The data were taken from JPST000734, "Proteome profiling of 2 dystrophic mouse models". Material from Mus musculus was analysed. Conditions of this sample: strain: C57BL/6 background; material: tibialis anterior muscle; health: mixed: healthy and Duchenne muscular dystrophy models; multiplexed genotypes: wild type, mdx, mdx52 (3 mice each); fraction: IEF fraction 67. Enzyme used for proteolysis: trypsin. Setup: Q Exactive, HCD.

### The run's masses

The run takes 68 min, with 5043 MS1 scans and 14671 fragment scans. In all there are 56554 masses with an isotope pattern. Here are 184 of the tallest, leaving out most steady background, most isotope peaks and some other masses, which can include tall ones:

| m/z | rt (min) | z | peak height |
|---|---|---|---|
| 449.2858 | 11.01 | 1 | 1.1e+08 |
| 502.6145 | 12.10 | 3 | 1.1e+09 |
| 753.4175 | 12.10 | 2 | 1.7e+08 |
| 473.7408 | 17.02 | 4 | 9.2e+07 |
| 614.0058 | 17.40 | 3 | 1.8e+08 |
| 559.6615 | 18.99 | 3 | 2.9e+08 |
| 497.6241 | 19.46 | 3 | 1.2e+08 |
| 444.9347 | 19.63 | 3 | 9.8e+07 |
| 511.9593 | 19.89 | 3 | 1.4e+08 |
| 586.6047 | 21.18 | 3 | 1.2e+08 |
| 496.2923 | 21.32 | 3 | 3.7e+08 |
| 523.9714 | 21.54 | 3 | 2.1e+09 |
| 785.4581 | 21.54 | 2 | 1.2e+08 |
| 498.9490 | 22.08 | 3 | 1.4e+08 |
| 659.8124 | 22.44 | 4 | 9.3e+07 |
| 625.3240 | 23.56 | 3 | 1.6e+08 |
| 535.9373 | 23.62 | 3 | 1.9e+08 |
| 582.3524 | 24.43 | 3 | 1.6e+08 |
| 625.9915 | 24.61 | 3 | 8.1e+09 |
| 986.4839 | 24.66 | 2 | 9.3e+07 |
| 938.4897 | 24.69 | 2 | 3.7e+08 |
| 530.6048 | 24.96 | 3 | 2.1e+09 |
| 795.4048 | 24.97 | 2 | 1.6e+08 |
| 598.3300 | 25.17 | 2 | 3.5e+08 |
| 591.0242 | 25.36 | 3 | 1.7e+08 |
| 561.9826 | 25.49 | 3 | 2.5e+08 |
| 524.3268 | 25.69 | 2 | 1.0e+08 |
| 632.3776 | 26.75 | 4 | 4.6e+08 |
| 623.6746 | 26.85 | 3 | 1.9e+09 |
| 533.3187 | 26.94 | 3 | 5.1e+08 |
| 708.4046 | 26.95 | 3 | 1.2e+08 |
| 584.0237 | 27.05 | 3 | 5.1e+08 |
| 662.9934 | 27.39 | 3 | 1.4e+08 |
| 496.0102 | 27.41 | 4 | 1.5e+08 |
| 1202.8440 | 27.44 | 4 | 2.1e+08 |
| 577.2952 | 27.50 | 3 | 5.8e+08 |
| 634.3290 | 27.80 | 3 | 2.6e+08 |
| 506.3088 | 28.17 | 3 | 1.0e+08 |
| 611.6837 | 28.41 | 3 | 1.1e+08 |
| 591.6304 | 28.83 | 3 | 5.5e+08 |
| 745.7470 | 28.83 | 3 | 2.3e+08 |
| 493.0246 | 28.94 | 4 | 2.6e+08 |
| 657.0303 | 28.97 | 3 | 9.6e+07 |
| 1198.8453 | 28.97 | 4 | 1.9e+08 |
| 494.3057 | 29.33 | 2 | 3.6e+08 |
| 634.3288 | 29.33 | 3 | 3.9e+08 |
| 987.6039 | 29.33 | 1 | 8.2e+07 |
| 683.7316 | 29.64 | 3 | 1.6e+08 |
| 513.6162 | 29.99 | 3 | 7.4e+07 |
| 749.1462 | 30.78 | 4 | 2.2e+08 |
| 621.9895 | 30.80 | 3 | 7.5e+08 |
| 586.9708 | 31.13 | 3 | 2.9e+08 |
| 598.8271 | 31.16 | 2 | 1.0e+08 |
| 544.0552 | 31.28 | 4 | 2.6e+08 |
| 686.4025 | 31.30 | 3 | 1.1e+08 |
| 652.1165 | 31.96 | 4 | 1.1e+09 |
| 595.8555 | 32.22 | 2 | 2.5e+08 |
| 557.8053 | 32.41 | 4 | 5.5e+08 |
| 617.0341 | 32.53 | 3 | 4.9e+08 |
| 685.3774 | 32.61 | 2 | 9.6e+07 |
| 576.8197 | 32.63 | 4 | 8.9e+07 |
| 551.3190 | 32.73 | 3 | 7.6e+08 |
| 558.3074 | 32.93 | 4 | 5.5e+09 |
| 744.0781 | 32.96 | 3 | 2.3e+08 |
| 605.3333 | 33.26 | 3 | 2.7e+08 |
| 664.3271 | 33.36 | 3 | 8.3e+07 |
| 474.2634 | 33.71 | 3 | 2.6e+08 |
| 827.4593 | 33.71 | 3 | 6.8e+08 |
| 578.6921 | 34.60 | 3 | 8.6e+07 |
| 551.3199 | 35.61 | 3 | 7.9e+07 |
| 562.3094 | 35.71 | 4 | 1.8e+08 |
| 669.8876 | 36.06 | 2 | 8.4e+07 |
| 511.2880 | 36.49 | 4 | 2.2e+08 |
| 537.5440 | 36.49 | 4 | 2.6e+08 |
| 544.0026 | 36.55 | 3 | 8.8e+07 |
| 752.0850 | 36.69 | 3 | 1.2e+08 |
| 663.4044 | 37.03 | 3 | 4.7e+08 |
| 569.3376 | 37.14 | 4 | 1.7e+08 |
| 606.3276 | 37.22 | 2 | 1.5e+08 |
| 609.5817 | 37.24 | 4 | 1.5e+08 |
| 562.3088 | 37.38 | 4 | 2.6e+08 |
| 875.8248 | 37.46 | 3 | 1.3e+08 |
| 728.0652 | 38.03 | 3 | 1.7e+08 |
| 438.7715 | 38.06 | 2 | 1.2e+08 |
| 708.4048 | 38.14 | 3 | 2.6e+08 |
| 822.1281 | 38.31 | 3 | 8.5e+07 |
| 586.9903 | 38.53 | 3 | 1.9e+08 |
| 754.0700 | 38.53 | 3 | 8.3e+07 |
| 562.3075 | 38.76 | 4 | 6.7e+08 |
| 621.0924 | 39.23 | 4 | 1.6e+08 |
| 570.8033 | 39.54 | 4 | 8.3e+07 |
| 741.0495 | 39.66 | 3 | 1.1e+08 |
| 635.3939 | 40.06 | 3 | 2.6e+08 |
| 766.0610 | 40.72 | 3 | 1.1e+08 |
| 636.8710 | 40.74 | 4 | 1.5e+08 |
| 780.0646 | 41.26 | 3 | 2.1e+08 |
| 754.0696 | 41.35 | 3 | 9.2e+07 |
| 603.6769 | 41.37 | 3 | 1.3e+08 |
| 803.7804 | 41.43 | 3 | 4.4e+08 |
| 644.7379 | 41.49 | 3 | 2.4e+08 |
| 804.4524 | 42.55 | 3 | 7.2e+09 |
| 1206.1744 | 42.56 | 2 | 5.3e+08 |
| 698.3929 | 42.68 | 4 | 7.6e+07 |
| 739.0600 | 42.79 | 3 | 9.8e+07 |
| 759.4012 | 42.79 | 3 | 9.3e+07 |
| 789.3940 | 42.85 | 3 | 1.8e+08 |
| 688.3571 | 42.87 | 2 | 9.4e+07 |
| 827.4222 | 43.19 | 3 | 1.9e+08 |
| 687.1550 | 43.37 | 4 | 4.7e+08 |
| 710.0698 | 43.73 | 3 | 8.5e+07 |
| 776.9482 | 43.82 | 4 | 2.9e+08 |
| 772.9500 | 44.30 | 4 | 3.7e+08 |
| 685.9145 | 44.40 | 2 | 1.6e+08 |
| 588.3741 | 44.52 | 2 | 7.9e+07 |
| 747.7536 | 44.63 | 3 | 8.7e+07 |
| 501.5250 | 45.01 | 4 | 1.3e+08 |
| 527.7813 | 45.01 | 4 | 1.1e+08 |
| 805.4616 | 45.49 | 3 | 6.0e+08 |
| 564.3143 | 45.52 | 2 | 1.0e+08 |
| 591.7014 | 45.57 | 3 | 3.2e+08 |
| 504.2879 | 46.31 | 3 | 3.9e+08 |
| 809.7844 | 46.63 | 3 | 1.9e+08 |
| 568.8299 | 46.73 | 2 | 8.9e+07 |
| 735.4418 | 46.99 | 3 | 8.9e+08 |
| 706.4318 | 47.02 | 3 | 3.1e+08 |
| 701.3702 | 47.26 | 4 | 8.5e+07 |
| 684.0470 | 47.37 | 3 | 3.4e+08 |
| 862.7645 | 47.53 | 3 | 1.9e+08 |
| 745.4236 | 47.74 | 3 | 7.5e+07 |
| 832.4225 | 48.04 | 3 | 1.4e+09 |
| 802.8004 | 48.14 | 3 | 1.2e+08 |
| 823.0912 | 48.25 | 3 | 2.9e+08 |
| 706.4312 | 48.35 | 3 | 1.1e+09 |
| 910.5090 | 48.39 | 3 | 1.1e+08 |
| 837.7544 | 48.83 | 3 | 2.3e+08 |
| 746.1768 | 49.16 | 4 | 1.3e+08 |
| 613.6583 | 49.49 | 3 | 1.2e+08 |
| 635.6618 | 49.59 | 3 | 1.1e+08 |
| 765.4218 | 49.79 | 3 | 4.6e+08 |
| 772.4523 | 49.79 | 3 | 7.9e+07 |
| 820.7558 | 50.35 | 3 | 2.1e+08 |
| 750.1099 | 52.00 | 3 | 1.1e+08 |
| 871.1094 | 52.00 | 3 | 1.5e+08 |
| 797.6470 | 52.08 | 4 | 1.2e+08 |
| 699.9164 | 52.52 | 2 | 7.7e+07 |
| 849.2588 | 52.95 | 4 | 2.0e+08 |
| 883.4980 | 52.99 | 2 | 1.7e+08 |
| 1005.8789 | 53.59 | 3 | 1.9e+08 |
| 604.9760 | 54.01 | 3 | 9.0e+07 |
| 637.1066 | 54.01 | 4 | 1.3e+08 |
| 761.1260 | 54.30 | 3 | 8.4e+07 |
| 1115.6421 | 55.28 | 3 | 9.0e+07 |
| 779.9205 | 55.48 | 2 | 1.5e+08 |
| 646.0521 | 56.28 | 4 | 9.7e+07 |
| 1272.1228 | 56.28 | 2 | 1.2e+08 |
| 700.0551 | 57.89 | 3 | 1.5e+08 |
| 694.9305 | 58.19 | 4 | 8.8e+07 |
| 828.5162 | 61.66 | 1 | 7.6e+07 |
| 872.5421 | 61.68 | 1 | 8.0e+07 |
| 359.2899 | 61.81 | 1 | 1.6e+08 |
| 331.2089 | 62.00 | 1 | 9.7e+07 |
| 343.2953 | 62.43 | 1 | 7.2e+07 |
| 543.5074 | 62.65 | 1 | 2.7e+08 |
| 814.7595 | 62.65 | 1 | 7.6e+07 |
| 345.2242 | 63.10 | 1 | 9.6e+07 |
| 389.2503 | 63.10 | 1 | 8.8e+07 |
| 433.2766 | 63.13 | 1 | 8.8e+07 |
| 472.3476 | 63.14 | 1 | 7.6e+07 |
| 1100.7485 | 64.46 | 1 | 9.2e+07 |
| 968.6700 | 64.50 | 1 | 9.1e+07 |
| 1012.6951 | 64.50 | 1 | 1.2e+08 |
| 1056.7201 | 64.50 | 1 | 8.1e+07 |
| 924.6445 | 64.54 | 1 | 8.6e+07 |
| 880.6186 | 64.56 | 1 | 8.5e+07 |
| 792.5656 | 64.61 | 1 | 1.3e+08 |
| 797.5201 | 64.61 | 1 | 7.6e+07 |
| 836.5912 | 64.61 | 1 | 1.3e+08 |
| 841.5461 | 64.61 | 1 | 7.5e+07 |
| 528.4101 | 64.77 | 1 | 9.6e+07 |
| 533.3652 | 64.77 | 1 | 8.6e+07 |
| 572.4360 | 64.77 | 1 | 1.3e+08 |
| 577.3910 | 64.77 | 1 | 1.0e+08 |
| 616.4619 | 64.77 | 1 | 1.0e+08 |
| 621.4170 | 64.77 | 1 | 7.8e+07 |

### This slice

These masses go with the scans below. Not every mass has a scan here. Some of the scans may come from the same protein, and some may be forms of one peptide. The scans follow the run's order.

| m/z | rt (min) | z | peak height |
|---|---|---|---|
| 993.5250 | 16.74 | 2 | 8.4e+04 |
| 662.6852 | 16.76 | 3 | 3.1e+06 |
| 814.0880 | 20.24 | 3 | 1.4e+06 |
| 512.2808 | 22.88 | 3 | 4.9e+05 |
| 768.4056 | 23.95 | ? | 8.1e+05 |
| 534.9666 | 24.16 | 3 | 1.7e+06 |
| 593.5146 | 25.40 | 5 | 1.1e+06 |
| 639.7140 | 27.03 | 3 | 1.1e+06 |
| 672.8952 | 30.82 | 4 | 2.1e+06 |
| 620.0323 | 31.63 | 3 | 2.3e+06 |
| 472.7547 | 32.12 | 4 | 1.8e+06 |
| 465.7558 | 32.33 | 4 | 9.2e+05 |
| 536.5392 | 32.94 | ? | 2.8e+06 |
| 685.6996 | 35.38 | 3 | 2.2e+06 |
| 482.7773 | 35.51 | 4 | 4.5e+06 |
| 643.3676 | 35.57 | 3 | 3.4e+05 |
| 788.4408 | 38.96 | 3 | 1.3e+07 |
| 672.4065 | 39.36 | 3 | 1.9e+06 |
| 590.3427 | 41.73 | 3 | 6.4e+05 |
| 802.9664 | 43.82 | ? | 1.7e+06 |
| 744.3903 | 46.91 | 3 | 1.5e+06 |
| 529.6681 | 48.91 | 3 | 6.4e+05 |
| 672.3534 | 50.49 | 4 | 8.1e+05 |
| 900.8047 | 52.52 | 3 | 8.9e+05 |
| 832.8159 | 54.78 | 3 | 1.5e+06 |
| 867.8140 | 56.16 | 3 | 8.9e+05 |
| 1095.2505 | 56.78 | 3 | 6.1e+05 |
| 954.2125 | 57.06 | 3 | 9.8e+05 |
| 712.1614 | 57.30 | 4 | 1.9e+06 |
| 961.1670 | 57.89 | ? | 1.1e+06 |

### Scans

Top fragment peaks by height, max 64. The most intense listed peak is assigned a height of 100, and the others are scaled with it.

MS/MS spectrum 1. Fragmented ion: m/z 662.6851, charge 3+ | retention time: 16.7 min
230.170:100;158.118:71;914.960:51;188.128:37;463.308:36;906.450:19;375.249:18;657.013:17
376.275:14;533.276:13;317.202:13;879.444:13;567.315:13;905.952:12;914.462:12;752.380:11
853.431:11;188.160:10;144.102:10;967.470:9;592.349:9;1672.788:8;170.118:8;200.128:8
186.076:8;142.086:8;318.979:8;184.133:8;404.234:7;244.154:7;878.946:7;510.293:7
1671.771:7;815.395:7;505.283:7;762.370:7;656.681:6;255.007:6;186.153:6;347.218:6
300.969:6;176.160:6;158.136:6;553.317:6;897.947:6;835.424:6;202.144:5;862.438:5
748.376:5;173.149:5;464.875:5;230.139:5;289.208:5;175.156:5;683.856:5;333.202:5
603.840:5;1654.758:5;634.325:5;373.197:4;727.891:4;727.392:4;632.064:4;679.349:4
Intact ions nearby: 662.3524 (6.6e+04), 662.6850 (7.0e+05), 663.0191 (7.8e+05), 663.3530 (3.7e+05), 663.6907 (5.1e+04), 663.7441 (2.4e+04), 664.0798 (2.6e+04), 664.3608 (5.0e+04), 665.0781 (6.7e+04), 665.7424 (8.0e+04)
Matched peaks: 230.170 (tag ion), 289.208 (a1), 317.202 (b1), 376.275 (y1), 404.234 (b2), 463.308 (y2), 505.283 (a3), 510.293 (b5^2), 533.276 (b3), 567.315 (b6^2), 592.349 (y3), 656.681 (precursor-H2O^3), 657.013 (precursor-NH3^3), 727.392 (y8^2), 727.891 (y8^2 M+1), 752.380 (y4), 762.370 (b9^2), 835.424 (y10^2), 853.431 (y5), 967.470 (y6)
Match: (tmt)-SSEEK(tmt)NTC(cam)ESK(tmt), probability 0.99

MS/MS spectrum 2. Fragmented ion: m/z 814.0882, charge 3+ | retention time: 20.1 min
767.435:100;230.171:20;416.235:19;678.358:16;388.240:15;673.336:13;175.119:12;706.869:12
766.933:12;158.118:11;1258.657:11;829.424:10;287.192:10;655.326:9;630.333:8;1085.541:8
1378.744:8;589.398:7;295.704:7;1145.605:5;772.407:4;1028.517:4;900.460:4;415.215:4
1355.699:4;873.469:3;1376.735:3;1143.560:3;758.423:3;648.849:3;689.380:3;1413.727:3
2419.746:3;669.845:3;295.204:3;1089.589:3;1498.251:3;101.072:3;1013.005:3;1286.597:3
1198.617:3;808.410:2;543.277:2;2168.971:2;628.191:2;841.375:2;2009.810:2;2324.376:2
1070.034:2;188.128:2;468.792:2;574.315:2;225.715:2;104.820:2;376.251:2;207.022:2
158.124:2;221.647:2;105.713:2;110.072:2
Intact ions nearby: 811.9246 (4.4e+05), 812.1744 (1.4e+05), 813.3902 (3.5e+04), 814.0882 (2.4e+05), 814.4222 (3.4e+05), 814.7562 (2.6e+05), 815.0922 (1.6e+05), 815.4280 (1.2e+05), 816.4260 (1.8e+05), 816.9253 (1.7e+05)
Matched peaks: 101.072 (Imm-Q), 175.119 (y1), 230.171 (tag ion), 287.192 (b1), 295.204 (y3^2), 388.240 (a2), 416.235 (b2), 589.398 (y3), 655.326 (b5-H2O), 669.845 (y11-NH3^2), 673.336 (b5), 678.358 (y11^2), 706.869 (y12^2), 772.407 (b6), 808.410 (precursor-NH3^3), 829.424 (b7), 900.460 (b8), 1013.005 (y19^2), 1028.517 (b9), 1085.541 (b10), 1145.605 (y9), 1258.657 (y10), 1355.699 (y11)
Match: (tmt)-GEP(ox)GSVGAQGPP(ox)GPSGEEGK(tmt)R, probability 0.70

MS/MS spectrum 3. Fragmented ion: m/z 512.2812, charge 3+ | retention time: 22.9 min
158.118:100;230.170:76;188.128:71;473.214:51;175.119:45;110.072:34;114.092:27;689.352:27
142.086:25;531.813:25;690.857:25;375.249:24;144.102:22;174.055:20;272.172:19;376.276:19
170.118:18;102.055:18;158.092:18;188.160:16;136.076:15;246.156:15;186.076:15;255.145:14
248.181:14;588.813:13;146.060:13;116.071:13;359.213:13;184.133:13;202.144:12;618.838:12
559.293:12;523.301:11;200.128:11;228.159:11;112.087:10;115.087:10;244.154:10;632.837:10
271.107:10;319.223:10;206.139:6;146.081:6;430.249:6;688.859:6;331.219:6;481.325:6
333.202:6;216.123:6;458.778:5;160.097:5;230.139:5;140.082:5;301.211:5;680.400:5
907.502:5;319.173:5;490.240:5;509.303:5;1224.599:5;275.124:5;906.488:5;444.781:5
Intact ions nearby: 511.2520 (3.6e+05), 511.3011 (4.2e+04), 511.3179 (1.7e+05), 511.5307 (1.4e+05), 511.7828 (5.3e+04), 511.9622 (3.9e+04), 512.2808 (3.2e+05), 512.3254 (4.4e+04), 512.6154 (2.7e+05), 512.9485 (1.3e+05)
Matched peaks: 102.055 (Imm-E), 112.087 (Imm-R-NH3), 158.092 (y1-NH3), 175.119 (y1), 230.170 (tag ion), 255.145 (y2-NH3), 272.172 (y2), 331.219 (a1), 359.213 (b1), 430.249 (b2), 458.778 (b4^2), 473.214 (y3-NH3), 490.240 (y3), 523.301 (b5^2), 559.293 (b3), 588.813 (y7^2)
Match: (tmt)-EAEK(tmt)EW(diox)PR, probability 0.90

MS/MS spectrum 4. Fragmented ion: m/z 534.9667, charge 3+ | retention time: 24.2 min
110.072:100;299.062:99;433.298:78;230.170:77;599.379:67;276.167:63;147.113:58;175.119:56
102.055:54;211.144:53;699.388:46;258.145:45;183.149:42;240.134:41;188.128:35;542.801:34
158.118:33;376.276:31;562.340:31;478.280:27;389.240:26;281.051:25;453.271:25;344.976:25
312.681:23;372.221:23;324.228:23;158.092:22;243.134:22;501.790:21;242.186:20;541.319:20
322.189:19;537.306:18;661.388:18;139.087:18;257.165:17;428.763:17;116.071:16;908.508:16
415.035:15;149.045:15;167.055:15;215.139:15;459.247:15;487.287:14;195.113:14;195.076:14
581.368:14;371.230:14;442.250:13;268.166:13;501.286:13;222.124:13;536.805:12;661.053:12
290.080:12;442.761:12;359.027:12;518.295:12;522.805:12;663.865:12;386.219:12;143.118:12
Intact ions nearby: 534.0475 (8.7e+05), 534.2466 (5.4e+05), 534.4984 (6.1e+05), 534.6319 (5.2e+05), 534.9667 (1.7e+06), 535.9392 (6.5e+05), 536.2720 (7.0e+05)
Matched peaks: 102.055 (Imm-E), 158.092 (y1-NH3), 175.119 (y1), 230.170 (tag ion), 276.167 (y2), 322.189 (b3^2), 386.219 (b4^2), 442.761 (b5^2), 478.280 (b6^2), 518.295 (y4), 542.801 (b7^2), 663.865 (b9^2)
Match: (tmt)-REQQLAEIETR with an M+1 precursor, probability 0.85

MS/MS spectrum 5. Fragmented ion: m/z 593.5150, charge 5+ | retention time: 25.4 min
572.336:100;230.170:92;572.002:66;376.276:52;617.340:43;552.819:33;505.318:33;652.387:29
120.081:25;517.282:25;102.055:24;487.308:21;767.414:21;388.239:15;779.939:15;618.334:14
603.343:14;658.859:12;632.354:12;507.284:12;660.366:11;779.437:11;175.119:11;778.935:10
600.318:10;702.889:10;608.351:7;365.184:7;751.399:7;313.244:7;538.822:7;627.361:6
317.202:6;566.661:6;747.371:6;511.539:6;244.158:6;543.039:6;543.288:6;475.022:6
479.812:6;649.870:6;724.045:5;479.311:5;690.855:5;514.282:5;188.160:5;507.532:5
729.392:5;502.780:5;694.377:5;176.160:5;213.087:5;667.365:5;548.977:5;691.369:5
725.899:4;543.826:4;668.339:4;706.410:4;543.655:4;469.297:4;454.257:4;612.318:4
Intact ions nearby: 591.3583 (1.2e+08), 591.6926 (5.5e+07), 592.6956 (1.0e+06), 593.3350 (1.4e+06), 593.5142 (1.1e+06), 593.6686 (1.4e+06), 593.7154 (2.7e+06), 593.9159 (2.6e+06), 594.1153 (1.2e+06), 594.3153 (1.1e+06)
Matched peaks: 102.055 (Imm-E), 120.081 (Imm-F), 230.170 (tag ion), 244.158 (y2-H2O^2), 317.202 (b1), 376.276 (y1), 388.239 (b2), 487.308 (y2-H2O), 505.318 (y2), 517.282 (b3), 552.819 (b6^2), 600.318 (b4-H2O), 617.340 (b7^2), 618.334 (b4), 652.387 (y3), 690.855 (b8^2), 691.369 (y7-NH3^2), 747.371 (b5)
Match: (tmt)-SAETEK(tmt)EM(ox)ANMK(tmt)EEFEK(tmt), probability 0.65 or (tmt)-SAETEK(tmt)EMANM(ox)K(tmt)EEFEK(tmt), probability 0.30

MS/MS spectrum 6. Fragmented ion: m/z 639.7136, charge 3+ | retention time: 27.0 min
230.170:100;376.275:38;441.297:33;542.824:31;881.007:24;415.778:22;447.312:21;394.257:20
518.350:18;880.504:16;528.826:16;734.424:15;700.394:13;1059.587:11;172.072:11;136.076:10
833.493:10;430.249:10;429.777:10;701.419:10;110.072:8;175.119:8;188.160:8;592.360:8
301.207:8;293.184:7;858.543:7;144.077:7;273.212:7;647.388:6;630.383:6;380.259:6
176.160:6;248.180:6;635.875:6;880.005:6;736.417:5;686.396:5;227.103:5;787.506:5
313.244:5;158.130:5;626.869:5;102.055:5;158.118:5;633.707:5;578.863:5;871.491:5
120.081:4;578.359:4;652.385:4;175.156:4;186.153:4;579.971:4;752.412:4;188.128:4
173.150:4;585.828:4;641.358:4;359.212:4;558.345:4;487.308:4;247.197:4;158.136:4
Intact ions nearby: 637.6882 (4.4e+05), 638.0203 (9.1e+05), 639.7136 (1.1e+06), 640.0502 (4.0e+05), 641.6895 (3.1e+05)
Matched peaks: 102.055 (Imm-E), 230.170 (tag ion), 273.212 (a1), 301.207 (b1), 376.275 (y1), 394.257 (b3^2), 429.777 (b4^2), 430.249 (b2), 447.312 (y2), 518.350 (y3), 542.824 (b6^2), 558.345 (int EK(tmt)A), 592.360 (b7^2), 626.869 (b8-H2O^2), 633.707 (precursor-H2O^3), 635.875 (b8^2), 647.388 (y4), 700.394 (b9^2), 734.424 (y5), 787.506 (b3), 833.493 (y6), 858.543 (b4), 1059.587 (y8)
Match: (tmt)-AEK(tmt)APEVSEAAK(tmt), probability 0.99

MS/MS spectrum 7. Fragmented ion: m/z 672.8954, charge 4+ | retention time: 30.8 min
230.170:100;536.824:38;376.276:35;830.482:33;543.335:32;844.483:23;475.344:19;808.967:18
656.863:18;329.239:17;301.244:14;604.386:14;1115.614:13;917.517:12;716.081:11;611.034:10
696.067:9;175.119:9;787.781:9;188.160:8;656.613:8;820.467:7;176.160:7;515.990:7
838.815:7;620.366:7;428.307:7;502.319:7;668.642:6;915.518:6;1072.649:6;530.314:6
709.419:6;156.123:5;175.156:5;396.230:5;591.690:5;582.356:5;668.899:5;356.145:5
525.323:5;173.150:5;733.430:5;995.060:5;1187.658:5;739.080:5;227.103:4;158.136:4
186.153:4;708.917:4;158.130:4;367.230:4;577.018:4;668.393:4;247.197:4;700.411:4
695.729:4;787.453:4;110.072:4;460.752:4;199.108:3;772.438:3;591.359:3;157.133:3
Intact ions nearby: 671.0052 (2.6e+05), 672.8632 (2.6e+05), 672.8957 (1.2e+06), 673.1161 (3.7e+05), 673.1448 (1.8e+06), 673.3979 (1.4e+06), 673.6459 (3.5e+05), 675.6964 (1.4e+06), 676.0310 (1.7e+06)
Matched peaks: 199.108 (int PT), 227.103 (int PE), 230.170 (tag ion), 301.244 (a1), 329.239 (b1), 356.145 (int PEE), 376.276 (y1), 428.307 (b2), 475.344 (y2), 502.319 (int GSK(tmt)), 525.323 (b9^3), 530.314 (int DK(tmt)G), 536.824 (b6^2), 543.335 (b3), 591.359 (b11^3), 591.690 (b11^3 M+1), 604.386 (y3), 620.366 (b12^3), 668.393 (precursor-H2O^4), 668.642 (precursor-NH3^4), 668.899 (precursor-NH3^4 M+1), 695.729 (b14^3), 716.081 (y14^3), 733.430 (y4), 787.453 (y16^3), 787.781 (y16^3 M+1), 808.967 (y11^2), 830.482 (y5), 917.517 (y6), 1072.649 (b6), 1115.614 (y8)
Match: (tmt)-VVDK(tmt)GN(deam)GSK(tmt)PTSPEEVK(tmt), probability 0.99

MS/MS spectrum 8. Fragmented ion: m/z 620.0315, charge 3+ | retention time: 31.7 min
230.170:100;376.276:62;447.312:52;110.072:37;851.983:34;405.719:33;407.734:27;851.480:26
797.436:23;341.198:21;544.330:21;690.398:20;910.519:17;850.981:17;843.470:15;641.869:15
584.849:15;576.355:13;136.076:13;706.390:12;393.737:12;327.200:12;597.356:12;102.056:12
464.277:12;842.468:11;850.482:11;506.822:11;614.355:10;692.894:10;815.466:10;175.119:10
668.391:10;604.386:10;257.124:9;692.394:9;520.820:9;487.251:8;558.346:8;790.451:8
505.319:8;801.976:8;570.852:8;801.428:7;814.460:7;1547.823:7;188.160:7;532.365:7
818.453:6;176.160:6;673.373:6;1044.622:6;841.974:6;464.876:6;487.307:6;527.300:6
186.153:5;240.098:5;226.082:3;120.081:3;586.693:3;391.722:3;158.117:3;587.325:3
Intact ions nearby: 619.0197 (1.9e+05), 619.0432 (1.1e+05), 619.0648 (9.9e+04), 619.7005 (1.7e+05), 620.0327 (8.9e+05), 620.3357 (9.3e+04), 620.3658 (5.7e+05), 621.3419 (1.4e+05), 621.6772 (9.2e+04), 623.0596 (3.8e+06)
Matched peaks: 102.056 (Imm-E), 230.170 (tag ion), 376.276 (y1), 407.734 (b4^2), 447.312 (y2), 464.277 (b5^2), 520.820 (b6^2), 558.346 (y3-H2O), 576.355 (y3), 584.849 (b7^2), 597.356 (b2-NH3), 614.355 (precursor-NH3^3), 641.869 (b8^2), 668.391 (b3-NH3), 673.373 (y4-NH3), 690.398 (y4), 706.390 (b9^2), 797.436 (b4-NH3), 801.428 (y5-NH3), 814.460 (b4), 818.453 (y5), 910.519 (b5-NH3), 1044.622 (y7)
Match: (tmt)-RK(succ)AELLQNEAK(tmt), probability 0.90

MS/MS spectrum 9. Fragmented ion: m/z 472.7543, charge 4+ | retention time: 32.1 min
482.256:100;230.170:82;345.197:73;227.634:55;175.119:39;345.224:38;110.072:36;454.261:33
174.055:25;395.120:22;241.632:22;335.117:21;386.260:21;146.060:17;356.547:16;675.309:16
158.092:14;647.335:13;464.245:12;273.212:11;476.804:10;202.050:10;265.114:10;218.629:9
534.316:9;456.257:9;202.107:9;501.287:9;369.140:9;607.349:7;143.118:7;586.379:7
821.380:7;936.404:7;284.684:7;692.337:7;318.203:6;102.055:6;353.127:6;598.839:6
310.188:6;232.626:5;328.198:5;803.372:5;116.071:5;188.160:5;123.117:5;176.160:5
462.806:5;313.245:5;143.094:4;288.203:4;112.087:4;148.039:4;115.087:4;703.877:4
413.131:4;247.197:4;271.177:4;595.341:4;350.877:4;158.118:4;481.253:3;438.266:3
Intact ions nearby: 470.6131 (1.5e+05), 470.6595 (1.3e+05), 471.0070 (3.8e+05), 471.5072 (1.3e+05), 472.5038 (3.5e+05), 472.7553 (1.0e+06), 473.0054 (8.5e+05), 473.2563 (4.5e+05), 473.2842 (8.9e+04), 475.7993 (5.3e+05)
Matched peaks: 102.055 (Imm-E), 110.072 (Imm-H), 112.087 (Imm-R-NH3), 158.092 (y1-NH3), 175.119 (y1), 230.170 (tag ion), 232.626 (b2-H2O^2), 241.632 (b2^2), 271.177 (y2-NH3), 288.203 (y2), 318.203 (b4^3), 328.198 (y3-NH3), 345.197 (b1), 345.224 (y3), 356.547 (b5^3), 454.261 (a2), 456.257 (y4-H2O), 464.245 (b2-H2O), 476.804 (b4^2), 482.256 (b2), 534.316 (b5^2), 586.379 (int IK(tmt)D), 595.341 (b3), 598.839 (b6^2), 647.335 (y8^2), 675.309 (y5-NH3), 692.337 (y5), 703.877 (y9^2), 803.372 (y6-H2O), 821.380 (y6), 936.404 (y7)
Match: (tmt)-DHIK(tmt)DEW(diox)EGLR, probability 0.90

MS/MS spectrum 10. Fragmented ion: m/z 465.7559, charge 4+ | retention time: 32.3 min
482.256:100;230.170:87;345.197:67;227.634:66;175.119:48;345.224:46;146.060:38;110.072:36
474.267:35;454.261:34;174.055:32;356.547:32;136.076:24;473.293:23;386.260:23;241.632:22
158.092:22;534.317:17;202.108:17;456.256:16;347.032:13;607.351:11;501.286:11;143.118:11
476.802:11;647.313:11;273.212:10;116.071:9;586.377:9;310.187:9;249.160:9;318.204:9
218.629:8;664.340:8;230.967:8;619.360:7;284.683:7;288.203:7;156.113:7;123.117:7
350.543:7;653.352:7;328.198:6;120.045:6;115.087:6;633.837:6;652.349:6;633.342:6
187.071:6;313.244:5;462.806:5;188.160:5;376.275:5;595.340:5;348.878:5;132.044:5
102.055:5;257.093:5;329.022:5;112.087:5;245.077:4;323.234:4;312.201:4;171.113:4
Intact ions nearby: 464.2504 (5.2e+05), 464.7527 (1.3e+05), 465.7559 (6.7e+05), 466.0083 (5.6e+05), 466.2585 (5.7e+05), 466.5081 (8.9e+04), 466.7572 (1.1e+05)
Compared with scan 9, the neutral mass is about 27.99 Da lighter. Recurring here: that scan's b3, b4^2, b4^3, b5^2, b5^3, y1, y2 and y3. Shifted by that mass, divided by the ion's charge: scan 9's y5 to 664.340, y8^2 to 633.342.
Matched peaks: 102.055 (Imm-E), 110.072 (Imm-H), 112.087 (Imm-R-NH3), 143.118 (int GL-CO), 158.092 (y1-NH3), 171.113 (int GL), 175.119 (y1), 187.071 (int EG), 230.170 (tag ion), 241.632 (b2^2), 245.077 (int DE), 288.203 (y2), 318.204 (b4^3), 328.198 (y3-NH3), 345.197 (b1), 345.224 (y3), 356.547 (b5^3), 454.261 (a2), 456.256 (y4-H2O), 473.293 (int K(tmt)D), 474.267 (y4), 476.802 (b4^2), 482.256 (b2), 534.317 (b5^2), 586.377 (int IK(tmt)D), 595.340 (b3), 633.342 (y8^2), 647.313 (y5-NH3), 664.340 (y5)
Match: (tmt)-DHIK(tmt)DEW(kyn)EGLR, probability 0.90

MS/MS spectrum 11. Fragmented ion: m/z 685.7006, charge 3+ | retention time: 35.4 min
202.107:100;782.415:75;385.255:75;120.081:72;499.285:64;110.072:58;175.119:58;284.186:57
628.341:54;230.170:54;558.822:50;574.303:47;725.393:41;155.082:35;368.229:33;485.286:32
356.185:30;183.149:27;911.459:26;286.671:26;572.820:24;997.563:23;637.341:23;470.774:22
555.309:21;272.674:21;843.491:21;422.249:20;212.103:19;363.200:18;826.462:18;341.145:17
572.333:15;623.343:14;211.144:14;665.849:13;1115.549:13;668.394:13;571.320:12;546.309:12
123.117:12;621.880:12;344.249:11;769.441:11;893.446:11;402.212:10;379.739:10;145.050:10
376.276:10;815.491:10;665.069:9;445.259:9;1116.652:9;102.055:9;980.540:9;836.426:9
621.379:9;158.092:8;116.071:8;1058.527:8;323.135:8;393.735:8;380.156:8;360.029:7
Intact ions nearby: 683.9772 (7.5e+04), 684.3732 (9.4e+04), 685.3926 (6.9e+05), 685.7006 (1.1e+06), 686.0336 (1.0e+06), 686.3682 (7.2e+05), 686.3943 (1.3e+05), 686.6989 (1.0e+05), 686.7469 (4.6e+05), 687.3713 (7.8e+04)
Matched peaks: 102.055 (Imm-E), 120.081 (Imm-F), 155.082 (int GP), 158.092 (y1-NH3), 175.119 (y1), 183.149 (int PI-CO), 211.144 (int PI), 212.103 (int GPG), 230.170 (tag ion), 286.671 (b3^2), 341.145 (int EGPG), 363.200 (y7^2), 368.229 (y3-NH3), 385.255 (y3), 393.735 (b5^2), 422.249 (b6^2), 470.774 (b7^2), 499.285 (b8^2), 555.309 (b3-NH3), 571.320 (y5), 572.333 (b3), 572.820 (b9^2), 628.341 (y6), 637.341 (b10^2), 665.849 (b11^2), 668.394 (b4-NH3), 725.393 (y7), 769.441 (b5-NH3), 782.415 (y8), 815.491 (a6), 826.462 (b6-NH3), 843.491 (b6), 893.446 (y9-H2O), 911.459 (y9), 980.540 (b8-NH3), 997.563 (b8), 1058.527 (y10), 1115.549 (y11)
Match: (tmt)-RGELTGPGFEGPGGEPIR, probability 0.99

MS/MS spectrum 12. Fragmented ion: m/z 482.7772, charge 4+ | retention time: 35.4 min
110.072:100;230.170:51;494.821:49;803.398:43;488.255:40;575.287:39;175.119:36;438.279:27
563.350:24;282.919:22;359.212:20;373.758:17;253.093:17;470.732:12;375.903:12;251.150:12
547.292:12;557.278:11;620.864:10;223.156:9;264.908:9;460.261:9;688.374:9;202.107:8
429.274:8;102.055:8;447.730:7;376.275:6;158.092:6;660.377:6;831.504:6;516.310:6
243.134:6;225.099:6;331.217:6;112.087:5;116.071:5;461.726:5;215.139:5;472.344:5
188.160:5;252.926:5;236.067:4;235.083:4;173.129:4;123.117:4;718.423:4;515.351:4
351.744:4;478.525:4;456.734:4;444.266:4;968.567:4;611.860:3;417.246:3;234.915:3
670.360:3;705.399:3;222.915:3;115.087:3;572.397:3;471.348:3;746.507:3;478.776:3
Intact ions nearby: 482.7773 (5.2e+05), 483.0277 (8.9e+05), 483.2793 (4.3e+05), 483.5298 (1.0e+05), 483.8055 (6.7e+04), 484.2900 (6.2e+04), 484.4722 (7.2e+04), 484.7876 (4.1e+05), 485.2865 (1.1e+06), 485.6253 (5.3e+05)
Matched peaks: 102.055 (Imm-E), 110.072 (Imm-H), 112.087 (Imm-R-NH3), 158.092 (y1-NH3), 175.119 (y1), 215.139 (int TL), 223.156 (int HL-CO), 225.099 (int DH-CO), 230.170 (tag ion), 243.134 (int LE), 251.150 (int HL), 253.093 (int DH), 331.217 (a1), 359.212 (b1), 373.758 (y4^2), 375.903 (y7^3), 429.274 (y5-H2O^2), 438.279 (y5^2), 460.261 (a2), 461.726 (b6-H2O^2), 470.732 (b6^2), 471.348 (int LK(tmt)), 478.525 (precursor-NH3^4), 478.776 (precursor-NH3^4 M+1), 488.255 (b2), 494.821 (y6^2), 515.351 (y2-NH3), 547.292 (a3), 557.278 (b3-H2O), 563.350 (y7^2), 572.397 (int TLK(tmt)), 575.287 (b3), 611.860 (y8-H2O^2), 620.864 (y8^2), 660.377 (a4), 670.360 (b4-H2O), 688.374 (b4), 746.507 (y4), 803.398 (b5)
Match: (tmt)-EESLDHLETLK(tmt)R, probability 0.99

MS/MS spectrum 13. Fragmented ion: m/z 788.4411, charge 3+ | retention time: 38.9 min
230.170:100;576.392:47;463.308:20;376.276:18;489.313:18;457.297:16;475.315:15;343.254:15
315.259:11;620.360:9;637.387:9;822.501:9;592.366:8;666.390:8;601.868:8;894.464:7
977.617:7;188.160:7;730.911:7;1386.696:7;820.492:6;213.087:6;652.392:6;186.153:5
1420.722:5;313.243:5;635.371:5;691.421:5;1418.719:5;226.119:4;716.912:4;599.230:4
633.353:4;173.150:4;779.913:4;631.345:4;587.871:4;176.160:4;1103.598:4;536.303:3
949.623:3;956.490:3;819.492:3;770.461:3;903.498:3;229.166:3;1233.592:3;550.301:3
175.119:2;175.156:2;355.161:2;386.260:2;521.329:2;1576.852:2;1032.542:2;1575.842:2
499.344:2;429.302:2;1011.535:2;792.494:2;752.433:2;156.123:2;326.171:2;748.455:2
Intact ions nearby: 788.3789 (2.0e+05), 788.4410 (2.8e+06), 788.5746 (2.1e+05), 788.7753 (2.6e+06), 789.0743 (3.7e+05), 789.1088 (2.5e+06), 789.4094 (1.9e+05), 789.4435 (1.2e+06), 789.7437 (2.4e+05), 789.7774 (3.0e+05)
Matched peaks: 213.087 (int DP), 226.119 (int PQ), 230.170 (tag ion), 315.259 (a1), 326.171 (int PDL), 343.254 (b1), 355.161 (int PQE), 376.276 (y1), 429.302 (a2), 457.297 (b2), 463.308 (y2), 489.313 (b4^2), 521.329 (int YK(tmt)), 576.392 (y3), 592.366 (a3), 599.230 (int PQEED), 601.868 (b6^2), 620.360 (b3), 635.371 (int NYK(tmt)), 666.390 (b7^2), 691.421 (y4), 730.911 (b8^2), 770.461 (y5-H2O), 779.913 (b9-NH3^2), 894.464 (b11^2), 903.498 (y6), 949.623 (a4), 977.617 (b4), 1032.542 (y7), 1386.696 (y10), 1575.842 (b9), 1576.852 (b9 M+1)
Match: (tmt)-LNYK(tmt)PQEEDPDLSK(tmt), probability 0.75

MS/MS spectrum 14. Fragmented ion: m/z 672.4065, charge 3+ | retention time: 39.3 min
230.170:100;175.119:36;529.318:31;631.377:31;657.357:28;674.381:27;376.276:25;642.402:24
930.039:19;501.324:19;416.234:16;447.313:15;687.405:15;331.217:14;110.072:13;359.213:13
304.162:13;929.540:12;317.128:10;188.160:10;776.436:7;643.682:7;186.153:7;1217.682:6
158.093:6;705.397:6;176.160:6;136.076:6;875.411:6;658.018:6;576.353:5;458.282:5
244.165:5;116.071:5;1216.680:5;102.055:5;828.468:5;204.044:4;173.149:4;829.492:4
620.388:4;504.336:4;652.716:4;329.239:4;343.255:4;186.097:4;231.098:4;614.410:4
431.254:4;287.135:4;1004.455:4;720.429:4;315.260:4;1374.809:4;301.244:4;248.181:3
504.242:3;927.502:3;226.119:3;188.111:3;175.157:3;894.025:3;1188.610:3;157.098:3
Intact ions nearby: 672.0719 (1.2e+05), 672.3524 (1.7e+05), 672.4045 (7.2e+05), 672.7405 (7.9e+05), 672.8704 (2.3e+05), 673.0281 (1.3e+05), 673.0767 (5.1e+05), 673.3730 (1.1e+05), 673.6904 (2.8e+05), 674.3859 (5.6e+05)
Matched peaks: 102.055 (Imm-E), 230.170 (tag ion), 331.217 (a1), 359.213 (b1), 376.276 (y1), 416.234 (b2), 447.313 (y2), 501.324 (a3), 529.318 (b3), 576.353 (y3), 614.410 (a4), 620.388 (b7^2), 642.402 (b4), 687.405 (y8^2), 705.397 (y4), 720.429 (b9^2), 776.436 (y5), 927.502 (int PE(me)K(tmt)AEE)
Match: (tmt)-EGILPE(me)K(tmt)AEEAK(tmt), probability 0.90

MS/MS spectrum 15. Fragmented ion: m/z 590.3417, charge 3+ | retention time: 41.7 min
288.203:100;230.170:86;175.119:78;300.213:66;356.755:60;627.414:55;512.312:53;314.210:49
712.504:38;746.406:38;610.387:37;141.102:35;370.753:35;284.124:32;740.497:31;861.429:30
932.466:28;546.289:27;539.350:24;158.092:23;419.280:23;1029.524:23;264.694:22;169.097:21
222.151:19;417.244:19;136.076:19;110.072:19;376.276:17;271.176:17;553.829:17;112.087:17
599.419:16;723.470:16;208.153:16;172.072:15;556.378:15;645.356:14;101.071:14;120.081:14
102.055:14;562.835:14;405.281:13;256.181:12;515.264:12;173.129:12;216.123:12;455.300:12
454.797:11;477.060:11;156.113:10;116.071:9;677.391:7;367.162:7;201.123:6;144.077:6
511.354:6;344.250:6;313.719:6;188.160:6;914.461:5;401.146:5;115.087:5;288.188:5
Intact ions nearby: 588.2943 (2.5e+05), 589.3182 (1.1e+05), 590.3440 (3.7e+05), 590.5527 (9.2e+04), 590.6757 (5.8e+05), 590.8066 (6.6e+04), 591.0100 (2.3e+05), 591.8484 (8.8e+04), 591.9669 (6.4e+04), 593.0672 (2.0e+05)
Matched peaks: 102.055 (Imm-E), 112.087 (Imm-R-NH3), 141.102 (int PA-CO), 158.092 (y1-NH3), 169.097 (int PA), 173.129 (int TV-CO), 175.119 (y1), 201.123 (int TV), 222.151 (b2^2), 230.170 (tag ion), 271.176 (y2-NH3), 284.124 (int PAD), 288.203 (y2), 314.210 (b4^2), 370.753 (b5^2), 417.244 (y3), 419.280 (b6^2), 454.797 (b7^2), 455.300 (b7^2 M+1), 512.312 (b8^2), 515.264 (y9^2), 539.350 (b3-NH3), 546.289 (y4), 553.829 (b9-H2O^2), 556.378 (b3), 562.835 (b9^2), 599.419 (a4), 610.387 (b4-NH3), 627.414 (b4), 645.356 (y5), 712.504 (a5), 723.470 (b5-NH3), 740.497 (b5), 746.406 (y6), 861.429 (y7), 914.461 (y8-H2O), 932.466 (y8), 1029.524 (y9)
Match: (tmt)-RGIALPADTVEELR, probability 0.99

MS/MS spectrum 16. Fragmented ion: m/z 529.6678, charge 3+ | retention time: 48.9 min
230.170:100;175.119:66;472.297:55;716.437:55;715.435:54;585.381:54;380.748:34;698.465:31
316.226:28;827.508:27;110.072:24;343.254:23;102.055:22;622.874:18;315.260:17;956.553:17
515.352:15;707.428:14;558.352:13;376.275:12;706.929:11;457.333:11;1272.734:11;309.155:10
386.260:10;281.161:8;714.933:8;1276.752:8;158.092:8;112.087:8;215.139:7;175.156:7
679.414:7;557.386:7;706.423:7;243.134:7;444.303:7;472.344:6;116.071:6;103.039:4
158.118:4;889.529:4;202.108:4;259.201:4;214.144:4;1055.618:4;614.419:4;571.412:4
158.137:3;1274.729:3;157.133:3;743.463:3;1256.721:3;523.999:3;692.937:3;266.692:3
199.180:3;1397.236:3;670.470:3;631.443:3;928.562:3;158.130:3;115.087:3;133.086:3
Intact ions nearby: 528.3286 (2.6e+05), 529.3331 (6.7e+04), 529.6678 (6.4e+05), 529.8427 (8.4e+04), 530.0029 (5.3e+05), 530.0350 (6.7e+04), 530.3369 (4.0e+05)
Matched peaks: 102.055 (Imm-E), 112.087 (Imm-R-NH3), 158.092 (y1-NH3), 175.119 (y1), 215.139 (int EL-CO), 230.170 (tag ion), 243.134 (int EL), 266.692 (y2^2), 315.260 (a1), 316.226 (y3^2), 343.254 (b1), 380.748 (y4^2), 444.303 (a2), 457.333 (int VK(tmt)), 472.297 (b2), 515.352 (y2-NH3), 557.386 (a3), 558.352 (y7^2), 585.381 (b3), 614.419 (y3-NH3), 622.874 (y8^2), 631.443 (y3), 670.470 (a4), 698.465 (b4), 743.463 (y4-NH3), 827.508 (b5), 889.529 (y5), 956.553 (b6), 1055.618 (b7)
Match: (tmt)-IELLEEVK(tmt)R, probability 0.99

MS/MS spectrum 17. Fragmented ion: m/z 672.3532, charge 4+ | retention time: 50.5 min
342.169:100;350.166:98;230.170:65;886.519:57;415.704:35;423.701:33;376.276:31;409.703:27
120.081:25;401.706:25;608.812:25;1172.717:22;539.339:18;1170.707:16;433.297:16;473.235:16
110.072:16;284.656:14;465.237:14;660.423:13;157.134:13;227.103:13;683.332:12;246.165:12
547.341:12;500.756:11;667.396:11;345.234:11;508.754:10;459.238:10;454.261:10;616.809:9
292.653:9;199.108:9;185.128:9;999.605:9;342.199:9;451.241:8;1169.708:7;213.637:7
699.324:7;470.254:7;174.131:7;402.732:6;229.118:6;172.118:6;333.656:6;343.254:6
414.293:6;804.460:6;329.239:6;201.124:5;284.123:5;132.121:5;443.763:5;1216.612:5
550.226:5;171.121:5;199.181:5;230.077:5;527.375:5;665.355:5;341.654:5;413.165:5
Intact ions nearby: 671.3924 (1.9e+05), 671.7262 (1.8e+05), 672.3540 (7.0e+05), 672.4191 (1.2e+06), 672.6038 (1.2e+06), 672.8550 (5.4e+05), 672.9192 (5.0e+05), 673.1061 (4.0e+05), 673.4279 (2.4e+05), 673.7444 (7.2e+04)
Matched peaks: 110.072 (Imm-H), 120.081 (Imm-F), 230.170 (tag ion), 284.123 (int PEG), 292.653 (b3^2), 341.654 (b4-NH3^2), 342.199 (int ILD), 350.166 (b4^2), 376.276 (y1), 402.732 (y4^2), 413.165 (int PEGE), 423.701 (b5^2), 470.254 (b2), 473.235 (b6^2), 508.754 (b7^2), 539.339 (y2), 550.226 (int PEGEH), 608.812 (y8^2), 665.355 (y9^2), 667.396 (y3), 699.324 (b4), 804.460 (y4), 1216.612 (y8)
Match: (tmt)-SH(ox)NDFVAILDLPEGEHQYK(tmt), probability 0.45

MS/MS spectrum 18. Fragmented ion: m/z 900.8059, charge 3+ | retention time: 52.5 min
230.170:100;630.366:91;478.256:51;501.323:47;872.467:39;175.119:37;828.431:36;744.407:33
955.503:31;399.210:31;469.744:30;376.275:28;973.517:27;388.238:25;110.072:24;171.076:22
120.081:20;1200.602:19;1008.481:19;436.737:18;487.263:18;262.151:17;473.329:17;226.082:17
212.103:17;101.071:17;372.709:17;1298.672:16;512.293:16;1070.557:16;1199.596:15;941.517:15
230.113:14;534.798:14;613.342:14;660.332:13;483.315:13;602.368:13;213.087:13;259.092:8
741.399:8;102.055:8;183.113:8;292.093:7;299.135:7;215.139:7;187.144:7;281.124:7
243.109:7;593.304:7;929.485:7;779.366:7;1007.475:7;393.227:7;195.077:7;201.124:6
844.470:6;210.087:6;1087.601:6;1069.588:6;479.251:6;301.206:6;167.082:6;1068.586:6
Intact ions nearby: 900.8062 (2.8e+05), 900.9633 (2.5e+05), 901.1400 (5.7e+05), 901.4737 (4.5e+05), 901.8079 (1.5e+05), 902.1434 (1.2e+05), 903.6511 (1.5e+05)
Matched peaks: 101.071 (Imm-Q), 102.055 (Imm-E), 110.072 (Imm-H), 175.119 (y1), 183.113 (int SL-H2O), 187.144 (int TL-CO), 201.124 (int SL), 212.103 (int QT-H2O), 215.139 (int TL), 230.113 (int QT), 230.170 (tag ion), 243.109 (int NQ), 259.092 (int EE), 262.151 (y2), 301.206 (b1), 388.238 (b2), 399.210 (y3), 473.329 (a3), 483.315 (b3-H2O), 501.323 (b3), 512.293 (y4), 602.368 (a4), 613.342 (y5), 630.366 (b4), 741.399 (y6), 744.407 (b5), 828.431 (y7), 844.470 (a6), 872.467 (b6), 941.517 (y8), 955.503 (b7-H2O), 973.517 (b7), 1068.586 (b8-H2O), 1069.588 (b8-H2O M+1), 1070.557 (y9), 1199.596 (y10), 1200.602 (y21^2), 1298.672 (y11)
Match: (tmt)-ASLENQTLSTQVEELSQTLHSR, probability 0.99

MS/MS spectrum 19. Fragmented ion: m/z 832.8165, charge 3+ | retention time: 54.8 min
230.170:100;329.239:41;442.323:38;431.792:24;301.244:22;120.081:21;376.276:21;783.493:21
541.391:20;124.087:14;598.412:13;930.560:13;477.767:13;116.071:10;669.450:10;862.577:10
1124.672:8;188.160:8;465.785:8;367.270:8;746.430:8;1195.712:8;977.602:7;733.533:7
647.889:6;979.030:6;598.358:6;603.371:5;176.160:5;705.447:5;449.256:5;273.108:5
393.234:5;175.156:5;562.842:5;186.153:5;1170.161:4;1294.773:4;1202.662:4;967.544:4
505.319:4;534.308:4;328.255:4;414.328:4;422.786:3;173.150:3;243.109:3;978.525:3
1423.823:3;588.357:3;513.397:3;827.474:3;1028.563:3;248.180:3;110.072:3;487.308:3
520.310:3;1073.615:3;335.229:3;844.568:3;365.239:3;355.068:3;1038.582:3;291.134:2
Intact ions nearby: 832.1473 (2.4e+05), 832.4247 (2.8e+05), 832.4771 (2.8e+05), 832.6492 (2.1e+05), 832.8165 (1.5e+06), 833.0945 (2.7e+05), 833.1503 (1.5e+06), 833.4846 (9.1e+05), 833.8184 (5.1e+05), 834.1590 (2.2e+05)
Matched peaks: 120.081 (Imm-F), 230.170 (tag ion), 243.109 (int GAN), 273.108 (int E(me)E), 291.134 (int FE(me)), 301.244 (a1), 329.239 (b1), 367.270 (y2^2), 376.276 (y1), 414.328 (a2), 422.786 (y3-H2O^2), 431.792 (y3^2), 442.323 (b2), 487.308 (int EK(tmt)), 513.397 (a3), 541.391 (b3), 562.842 (y5^2), 598.358 (y6^2), 598.412 (b4), 647.889 (y7^2), 669.450 (b5), 733.533 (y2), 783.493 (b6), 844.568 (y3-H2O), 862.577 (y3), 930.560 (b7), 977.602 (y4), 978.525 (y13^2), 979.030 (y13^2 M+1), 1073.615 (b8), 1124.672 (y5), 1195.712 (y6), 1202.662 (b9), 1294.773 (y7), 1423.823 (y8)
Match: (tmt)-VLVGANFE(me)EVAFDEK(tmt)K(tmt), probability 0.90

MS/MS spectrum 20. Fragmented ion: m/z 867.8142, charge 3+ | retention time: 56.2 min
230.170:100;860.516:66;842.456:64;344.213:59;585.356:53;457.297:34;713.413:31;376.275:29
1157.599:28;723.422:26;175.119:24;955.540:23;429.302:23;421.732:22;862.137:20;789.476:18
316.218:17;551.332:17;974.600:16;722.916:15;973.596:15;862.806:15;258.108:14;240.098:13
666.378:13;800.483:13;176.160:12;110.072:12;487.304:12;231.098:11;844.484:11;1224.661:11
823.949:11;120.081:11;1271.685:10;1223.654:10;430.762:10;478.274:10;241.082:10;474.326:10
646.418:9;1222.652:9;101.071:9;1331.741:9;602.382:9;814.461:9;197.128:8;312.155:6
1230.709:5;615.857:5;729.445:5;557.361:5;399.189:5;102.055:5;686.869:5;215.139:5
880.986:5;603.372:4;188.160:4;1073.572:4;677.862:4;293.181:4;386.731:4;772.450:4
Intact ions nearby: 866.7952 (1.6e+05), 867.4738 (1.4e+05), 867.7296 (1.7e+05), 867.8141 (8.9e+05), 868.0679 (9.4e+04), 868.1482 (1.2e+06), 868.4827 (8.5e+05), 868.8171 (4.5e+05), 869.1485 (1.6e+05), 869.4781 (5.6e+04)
Matched peaks: 101.071 (Imm-Q), 102.055 (Imm-E), 175.119 (y1), 197.128 (int LT-H2O), 215.139 (int LT), 230.170 (tag ion), 231.098 (int TE), 240.098 (int QE-H2O), 258.108 (int QE), 316.218 (a1), 344.213 (b1), 386.731 (y5-NH3^2), 429.302 (a2), 430.762 (y6^2), 457.297 (b2), 487.304 (y7^2), 551.332 (y8^2), 557.361 (a3), 585.356 (b3), 615.857 (y9^2), 646.418 (y4), 666.378 (y10^2), 713.413 (b4), 722.916 (y11^2), 723.422 (y11^2 M+1), 772.450 (y5-NH3), 789.476 (y5), 814.461 (a5), 823.949 (y13^2), 842.456 (b5), 860.516 (y6), 862.137 (precursor-NH3^3), 955.540 (b6), 973.596 (y7), 974.600 (y7 M+1), 1157.599 (b8), 1230.709 (y9), 1331.741 (y10)
Match: (tmt)-NLQQEISDLTEQIAE(me)GGK(tmt)R, probability 0.90

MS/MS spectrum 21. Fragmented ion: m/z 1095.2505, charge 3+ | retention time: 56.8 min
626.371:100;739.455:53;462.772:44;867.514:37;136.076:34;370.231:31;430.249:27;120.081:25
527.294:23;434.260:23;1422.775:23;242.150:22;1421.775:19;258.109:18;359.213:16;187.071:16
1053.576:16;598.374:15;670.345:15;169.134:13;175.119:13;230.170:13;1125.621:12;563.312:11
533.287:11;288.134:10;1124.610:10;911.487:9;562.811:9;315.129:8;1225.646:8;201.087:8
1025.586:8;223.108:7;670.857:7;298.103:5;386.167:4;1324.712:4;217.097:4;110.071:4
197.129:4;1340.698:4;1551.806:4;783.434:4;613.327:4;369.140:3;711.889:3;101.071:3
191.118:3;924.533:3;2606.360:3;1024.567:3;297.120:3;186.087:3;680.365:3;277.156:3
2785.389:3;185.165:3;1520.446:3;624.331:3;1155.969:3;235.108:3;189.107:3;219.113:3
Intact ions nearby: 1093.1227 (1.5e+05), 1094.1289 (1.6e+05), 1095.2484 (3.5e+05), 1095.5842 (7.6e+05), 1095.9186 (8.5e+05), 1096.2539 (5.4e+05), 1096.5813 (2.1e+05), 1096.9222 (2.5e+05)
Matched peaks: 101.071 (Imm-Q), 110.071 (Imm-H), 120.081 (Imm-F), 136.076 (Imm-Y), 169.134 (int PV-CO), 175.119 (y1), 186.087 (int QG), 187.071 (int GE), 191.118 (int AF-CO), 197.129 (int PV), 201.087 (int EA), 217.097 (int FS-H2O), 219.113 (int AF), 230.170 (tag ion), 235.108 (int FS), 242.150 (int LQ), 258.109 (int GEA), 277.156 (int YL), 297.120 (int QGE-H2O), 315.129 (int QGE), 359.213 (b1), 386.167 (int QGEA), 430.249 (b2), 533.287 (y4), 598.374 (a4), 613.327 (y11^2), 624.331 (int PVLQGE), 626.371 (b4), 670.345 (y5), 739.455 (b5), 783.434 (y6), 867.514 (b6), 911.487 (y7), 924.533 (b7), 1024.567 (y8), 1025.586 (a8), 1053.576 (b8), 1124.610 (b9), 1125.621 (b9 M+1), 1225.646 (y11), 1324.712 (y12), 1340.698 (b11-H2O), 1421.775 (y13), 1422.775 (y13 M+1)
Match: (tmt)-EAPVLQGEAFSYLVEPVGGSIQLHC(cam)VVR, probability 0.99

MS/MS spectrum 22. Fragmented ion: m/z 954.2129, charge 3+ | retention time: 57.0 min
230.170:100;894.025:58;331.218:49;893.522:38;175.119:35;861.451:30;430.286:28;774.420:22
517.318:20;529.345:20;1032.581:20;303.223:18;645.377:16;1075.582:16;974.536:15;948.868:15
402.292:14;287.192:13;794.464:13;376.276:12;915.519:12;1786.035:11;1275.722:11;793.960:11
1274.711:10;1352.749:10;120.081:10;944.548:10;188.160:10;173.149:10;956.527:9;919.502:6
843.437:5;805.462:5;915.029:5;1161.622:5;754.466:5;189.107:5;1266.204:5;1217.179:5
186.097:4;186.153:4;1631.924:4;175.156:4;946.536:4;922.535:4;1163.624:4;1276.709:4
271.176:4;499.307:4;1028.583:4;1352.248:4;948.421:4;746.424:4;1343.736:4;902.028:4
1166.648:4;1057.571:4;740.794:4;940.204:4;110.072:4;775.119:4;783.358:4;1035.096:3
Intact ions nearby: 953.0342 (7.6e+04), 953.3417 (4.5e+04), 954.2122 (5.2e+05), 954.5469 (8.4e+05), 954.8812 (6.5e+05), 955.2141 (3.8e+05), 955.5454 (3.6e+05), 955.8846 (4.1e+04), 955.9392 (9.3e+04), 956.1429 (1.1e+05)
Matched peaks: 120.081 (Imm-F), 175.119 (y1), 230.170 (tag ion), 271.176 (y2-NH3), 303.223 (a1), 331.218 (b1), 402.292 (a2), 430.286 (b2), 499.307 (b3-H2O), 517.318 (b3), 529.345 (y4), 645.377 (b4), 746.424 (a5), 754.466 (int PGK(tmt)LE), 774.420 (b5), 793.960 (b11^2), 794.464 (b11^2 M+1), 805.462 (y6), 843.437 (b6-H2O), 861.451 (b6), 893.522 (y13^2), 894.025 (y13^2 M+1), 915.029 (b13^2), 919.502 (y7), 946.536 (a7), 956.527 (b7-H2O), 974.536 (b7), 1028.583 (b15^2), 1032.581 (y8), 1035.096 (y16-H2O^2), 1057.571 (b8-H2O), 1075.582 (b8), 1161.622 (y9), 1166.648 (b17^2), 1274.711 (y10), 1275.722 (y10 M+1), 1786.035 (y13)
Match: (tmt)-TVSQESLTPGK(tmt)LEINFEQLLR, probability 0.99

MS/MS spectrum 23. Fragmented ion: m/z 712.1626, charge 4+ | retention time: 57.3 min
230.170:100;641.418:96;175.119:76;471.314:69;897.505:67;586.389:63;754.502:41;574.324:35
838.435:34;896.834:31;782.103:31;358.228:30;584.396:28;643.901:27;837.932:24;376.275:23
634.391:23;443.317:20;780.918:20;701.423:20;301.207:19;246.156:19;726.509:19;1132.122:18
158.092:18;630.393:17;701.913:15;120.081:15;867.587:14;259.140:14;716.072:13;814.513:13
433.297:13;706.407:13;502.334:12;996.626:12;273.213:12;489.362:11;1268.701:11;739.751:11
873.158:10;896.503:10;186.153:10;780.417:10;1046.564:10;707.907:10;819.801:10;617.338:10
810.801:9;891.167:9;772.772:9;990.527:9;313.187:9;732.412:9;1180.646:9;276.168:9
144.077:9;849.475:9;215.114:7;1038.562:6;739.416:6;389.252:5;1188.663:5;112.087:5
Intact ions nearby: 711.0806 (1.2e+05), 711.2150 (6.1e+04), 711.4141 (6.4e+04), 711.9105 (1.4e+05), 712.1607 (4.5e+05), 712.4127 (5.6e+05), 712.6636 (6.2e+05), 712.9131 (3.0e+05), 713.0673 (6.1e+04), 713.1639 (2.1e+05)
Matched peaks: 112.087 (Imm-R-NH3), 158.092 (y1-NH3), 175.119 (y1), 230.170 (tag ion), 259.140 (y2-NH3), 273.213 (a1), 276.168 (y2), 301.207 (b1), 313.187 (int LAQ), 358.228 (b2), 389.252 (y3), 443.317 (a3), 471.314 (b3), 502.334 (y4), 574.324 (y12^3), 584.396 (b4), 586.389 (y8^2), 617.338 (y13^3), 630.393 (y5), 641.418 (b5), 643.901 (y9^2), 701.423 (y6), 707.907 (precursor-NH3^4), 726.509 (a6), 739.416 (b16^3), 739.751 (b16^3 M+1), 754.502 (b6), 780.417 (b12^2), 782.103 (b17^3), 814.513 (y7), 819.801 (b18^3), 837.932 (b13^2), 838.435 (b13^2 M+1), 867.587 (b7), 891.167 (b20^3), 996.626 (b8), 1046.564 (y15^2)
Match: (tmt)-AGLLGLLEEM(diox)RDDK(tmt)LAQLITR, probability 0.85

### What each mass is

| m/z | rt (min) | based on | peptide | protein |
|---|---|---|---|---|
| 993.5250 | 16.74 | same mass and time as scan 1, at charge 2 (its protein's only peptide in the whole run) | (tmt)-SSEEK(tmt)NTC(cam)ESK(tmt) | Sfr1 (rests on one peptide) |
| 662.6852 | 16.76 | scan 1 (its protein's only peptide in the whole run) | (tmt)-SSEEK(tmt)NTC(cam)ESK(tmt) | Sfr1 (rests on one peptide) |
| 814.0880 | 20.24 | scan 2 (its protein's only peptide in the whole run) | (tmt)-GEP(ox)GSVGAQGPP(ox)GPSGEEGK(tmt)R (uncertain) | Col1a2, if the peptide is right (rests on one peptide) |
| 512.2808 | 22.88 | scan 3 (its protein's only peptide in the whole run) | (tmt)-EAEK(tmt)EW(diox)PR | Zc3h13 (rests on one peptide) |
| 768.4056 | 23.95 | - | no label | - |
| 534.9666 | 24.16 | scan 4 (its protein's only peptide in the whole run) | (tmt)-REQQLAEIETR with an M+1 precursor | Nomo1 (rests on one peptide) |
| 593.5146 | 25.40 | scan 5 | (tmt)-SAETEK(tmt)EM(ox)ANMK(tmt)EEFEK(tmt) (site uncertain) | Myh1 |
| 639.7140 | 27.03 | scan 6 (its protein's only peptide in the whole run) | (tmt)-AEK(tmt)APEVSEAAK(tmt) | Maged2 (rests on one peptide) |
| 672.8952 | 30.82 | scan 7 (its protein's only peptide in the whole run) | (tmt)-VVDK(tmt)GN(deam)GSK(tmt)PTSPEEVK(tmt) | Col14a1 (rests on one peptide) |
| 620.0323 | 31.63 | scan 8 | (tmt)-RK(succ)AELLQNEAK(tmt) | Lamb1 |
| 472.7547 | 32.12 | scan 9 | (tmt)-DHIK(tmt)DEW(diox)EGLR | Aqr |
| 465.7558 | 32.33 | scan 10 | (tmt)-DHIK(tmt)DEW(kyn)EGLR | Aqr |
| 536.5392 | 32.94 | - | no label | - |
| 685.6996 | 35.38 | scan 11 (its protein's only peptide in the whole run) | (tmt)-RGELTGPGFEGPGGEPIR | Arhgef17 (rests on one peptide) |
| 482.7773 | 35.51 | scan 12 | (tmt)-EESLDHLETLK(tmt)R | Myh1 |
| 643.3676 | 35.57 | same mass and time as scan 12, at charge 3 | (tmt)-EESLDHLETLK(tmt)R | Myh1 |
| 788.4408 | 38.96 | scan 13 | (tmt)-LNYK(tmt)PQEEDPDLSK(tmt) (uncertain) | - |
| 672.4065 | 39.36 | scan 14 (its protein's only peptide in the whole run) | (tmt)-EGILPE(me)K(tmt)AEEAK(tmt) | Ensa (rests on one peptide) |
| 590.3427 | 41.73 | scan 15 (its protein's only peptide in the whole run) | (tmt)-RGIALPADTVEELR | Ada (rests on one peptide) |
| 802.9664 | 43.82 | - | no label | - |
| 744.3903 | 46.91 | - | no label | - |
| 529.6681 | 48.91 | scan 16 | (tmt)-IELLEEVK(tmt)R | Aqr |
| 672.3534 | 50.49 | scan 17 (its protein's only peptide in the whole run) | (tmt)-SH(ox)NDFVAILDLPEGEHQYK(tmt) (only a guess) | Prkab2, if the peptide is right (rests on one peptide) |
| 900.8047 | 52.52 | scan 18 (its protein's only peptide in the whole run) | (tmt)-ASLENQTLSTQVEELSQTLHSR | Gcc2 (rests on one peptide) |
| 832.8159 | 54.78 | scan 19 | (tmt)-VLVGANFE(me)EVAFDEK(tmt)K(tmt) | P4hb |
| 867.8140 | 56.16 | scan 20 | (tmt)-NLQQEISDLTEQIAE(me)GGK(tmt)R | Myh1 (or a close relative) |
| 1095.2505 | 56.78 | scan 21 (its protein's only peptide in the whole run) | (tmt)-EAPVLQGEAFSYLVEPVGGSIQLHC(cam)VVR | Hmcn2 (rests on one peptide) |
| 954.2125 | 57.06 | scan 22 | (tmt)-TVSQESLTPGK(tmt)LEINFEQLLR | Nexn |
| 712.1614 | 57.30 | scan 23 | (tmt)-AGLLGLLEEM(diox)RDDK(tmt)LAQLITR | Myh1 (or a close relative) |
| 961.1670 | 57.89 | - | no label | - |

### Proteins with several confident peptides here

- Scans 5, 12, 20 and 23: 4 peptides of Myosin-1 (Myh1, Q5SX40). These scans cover residues 774-794, 849-865, 1496-1507 and 1511-1529 of its 1942 residues. 2 of the peptides could also come from a close relative.
- Scans 9, 10 and 16: 2 peptides of RNA helicase aquarius (Aqr, Q8CFQ3). These scans cover residues 547-557 and 906-914 of its 1481 residues.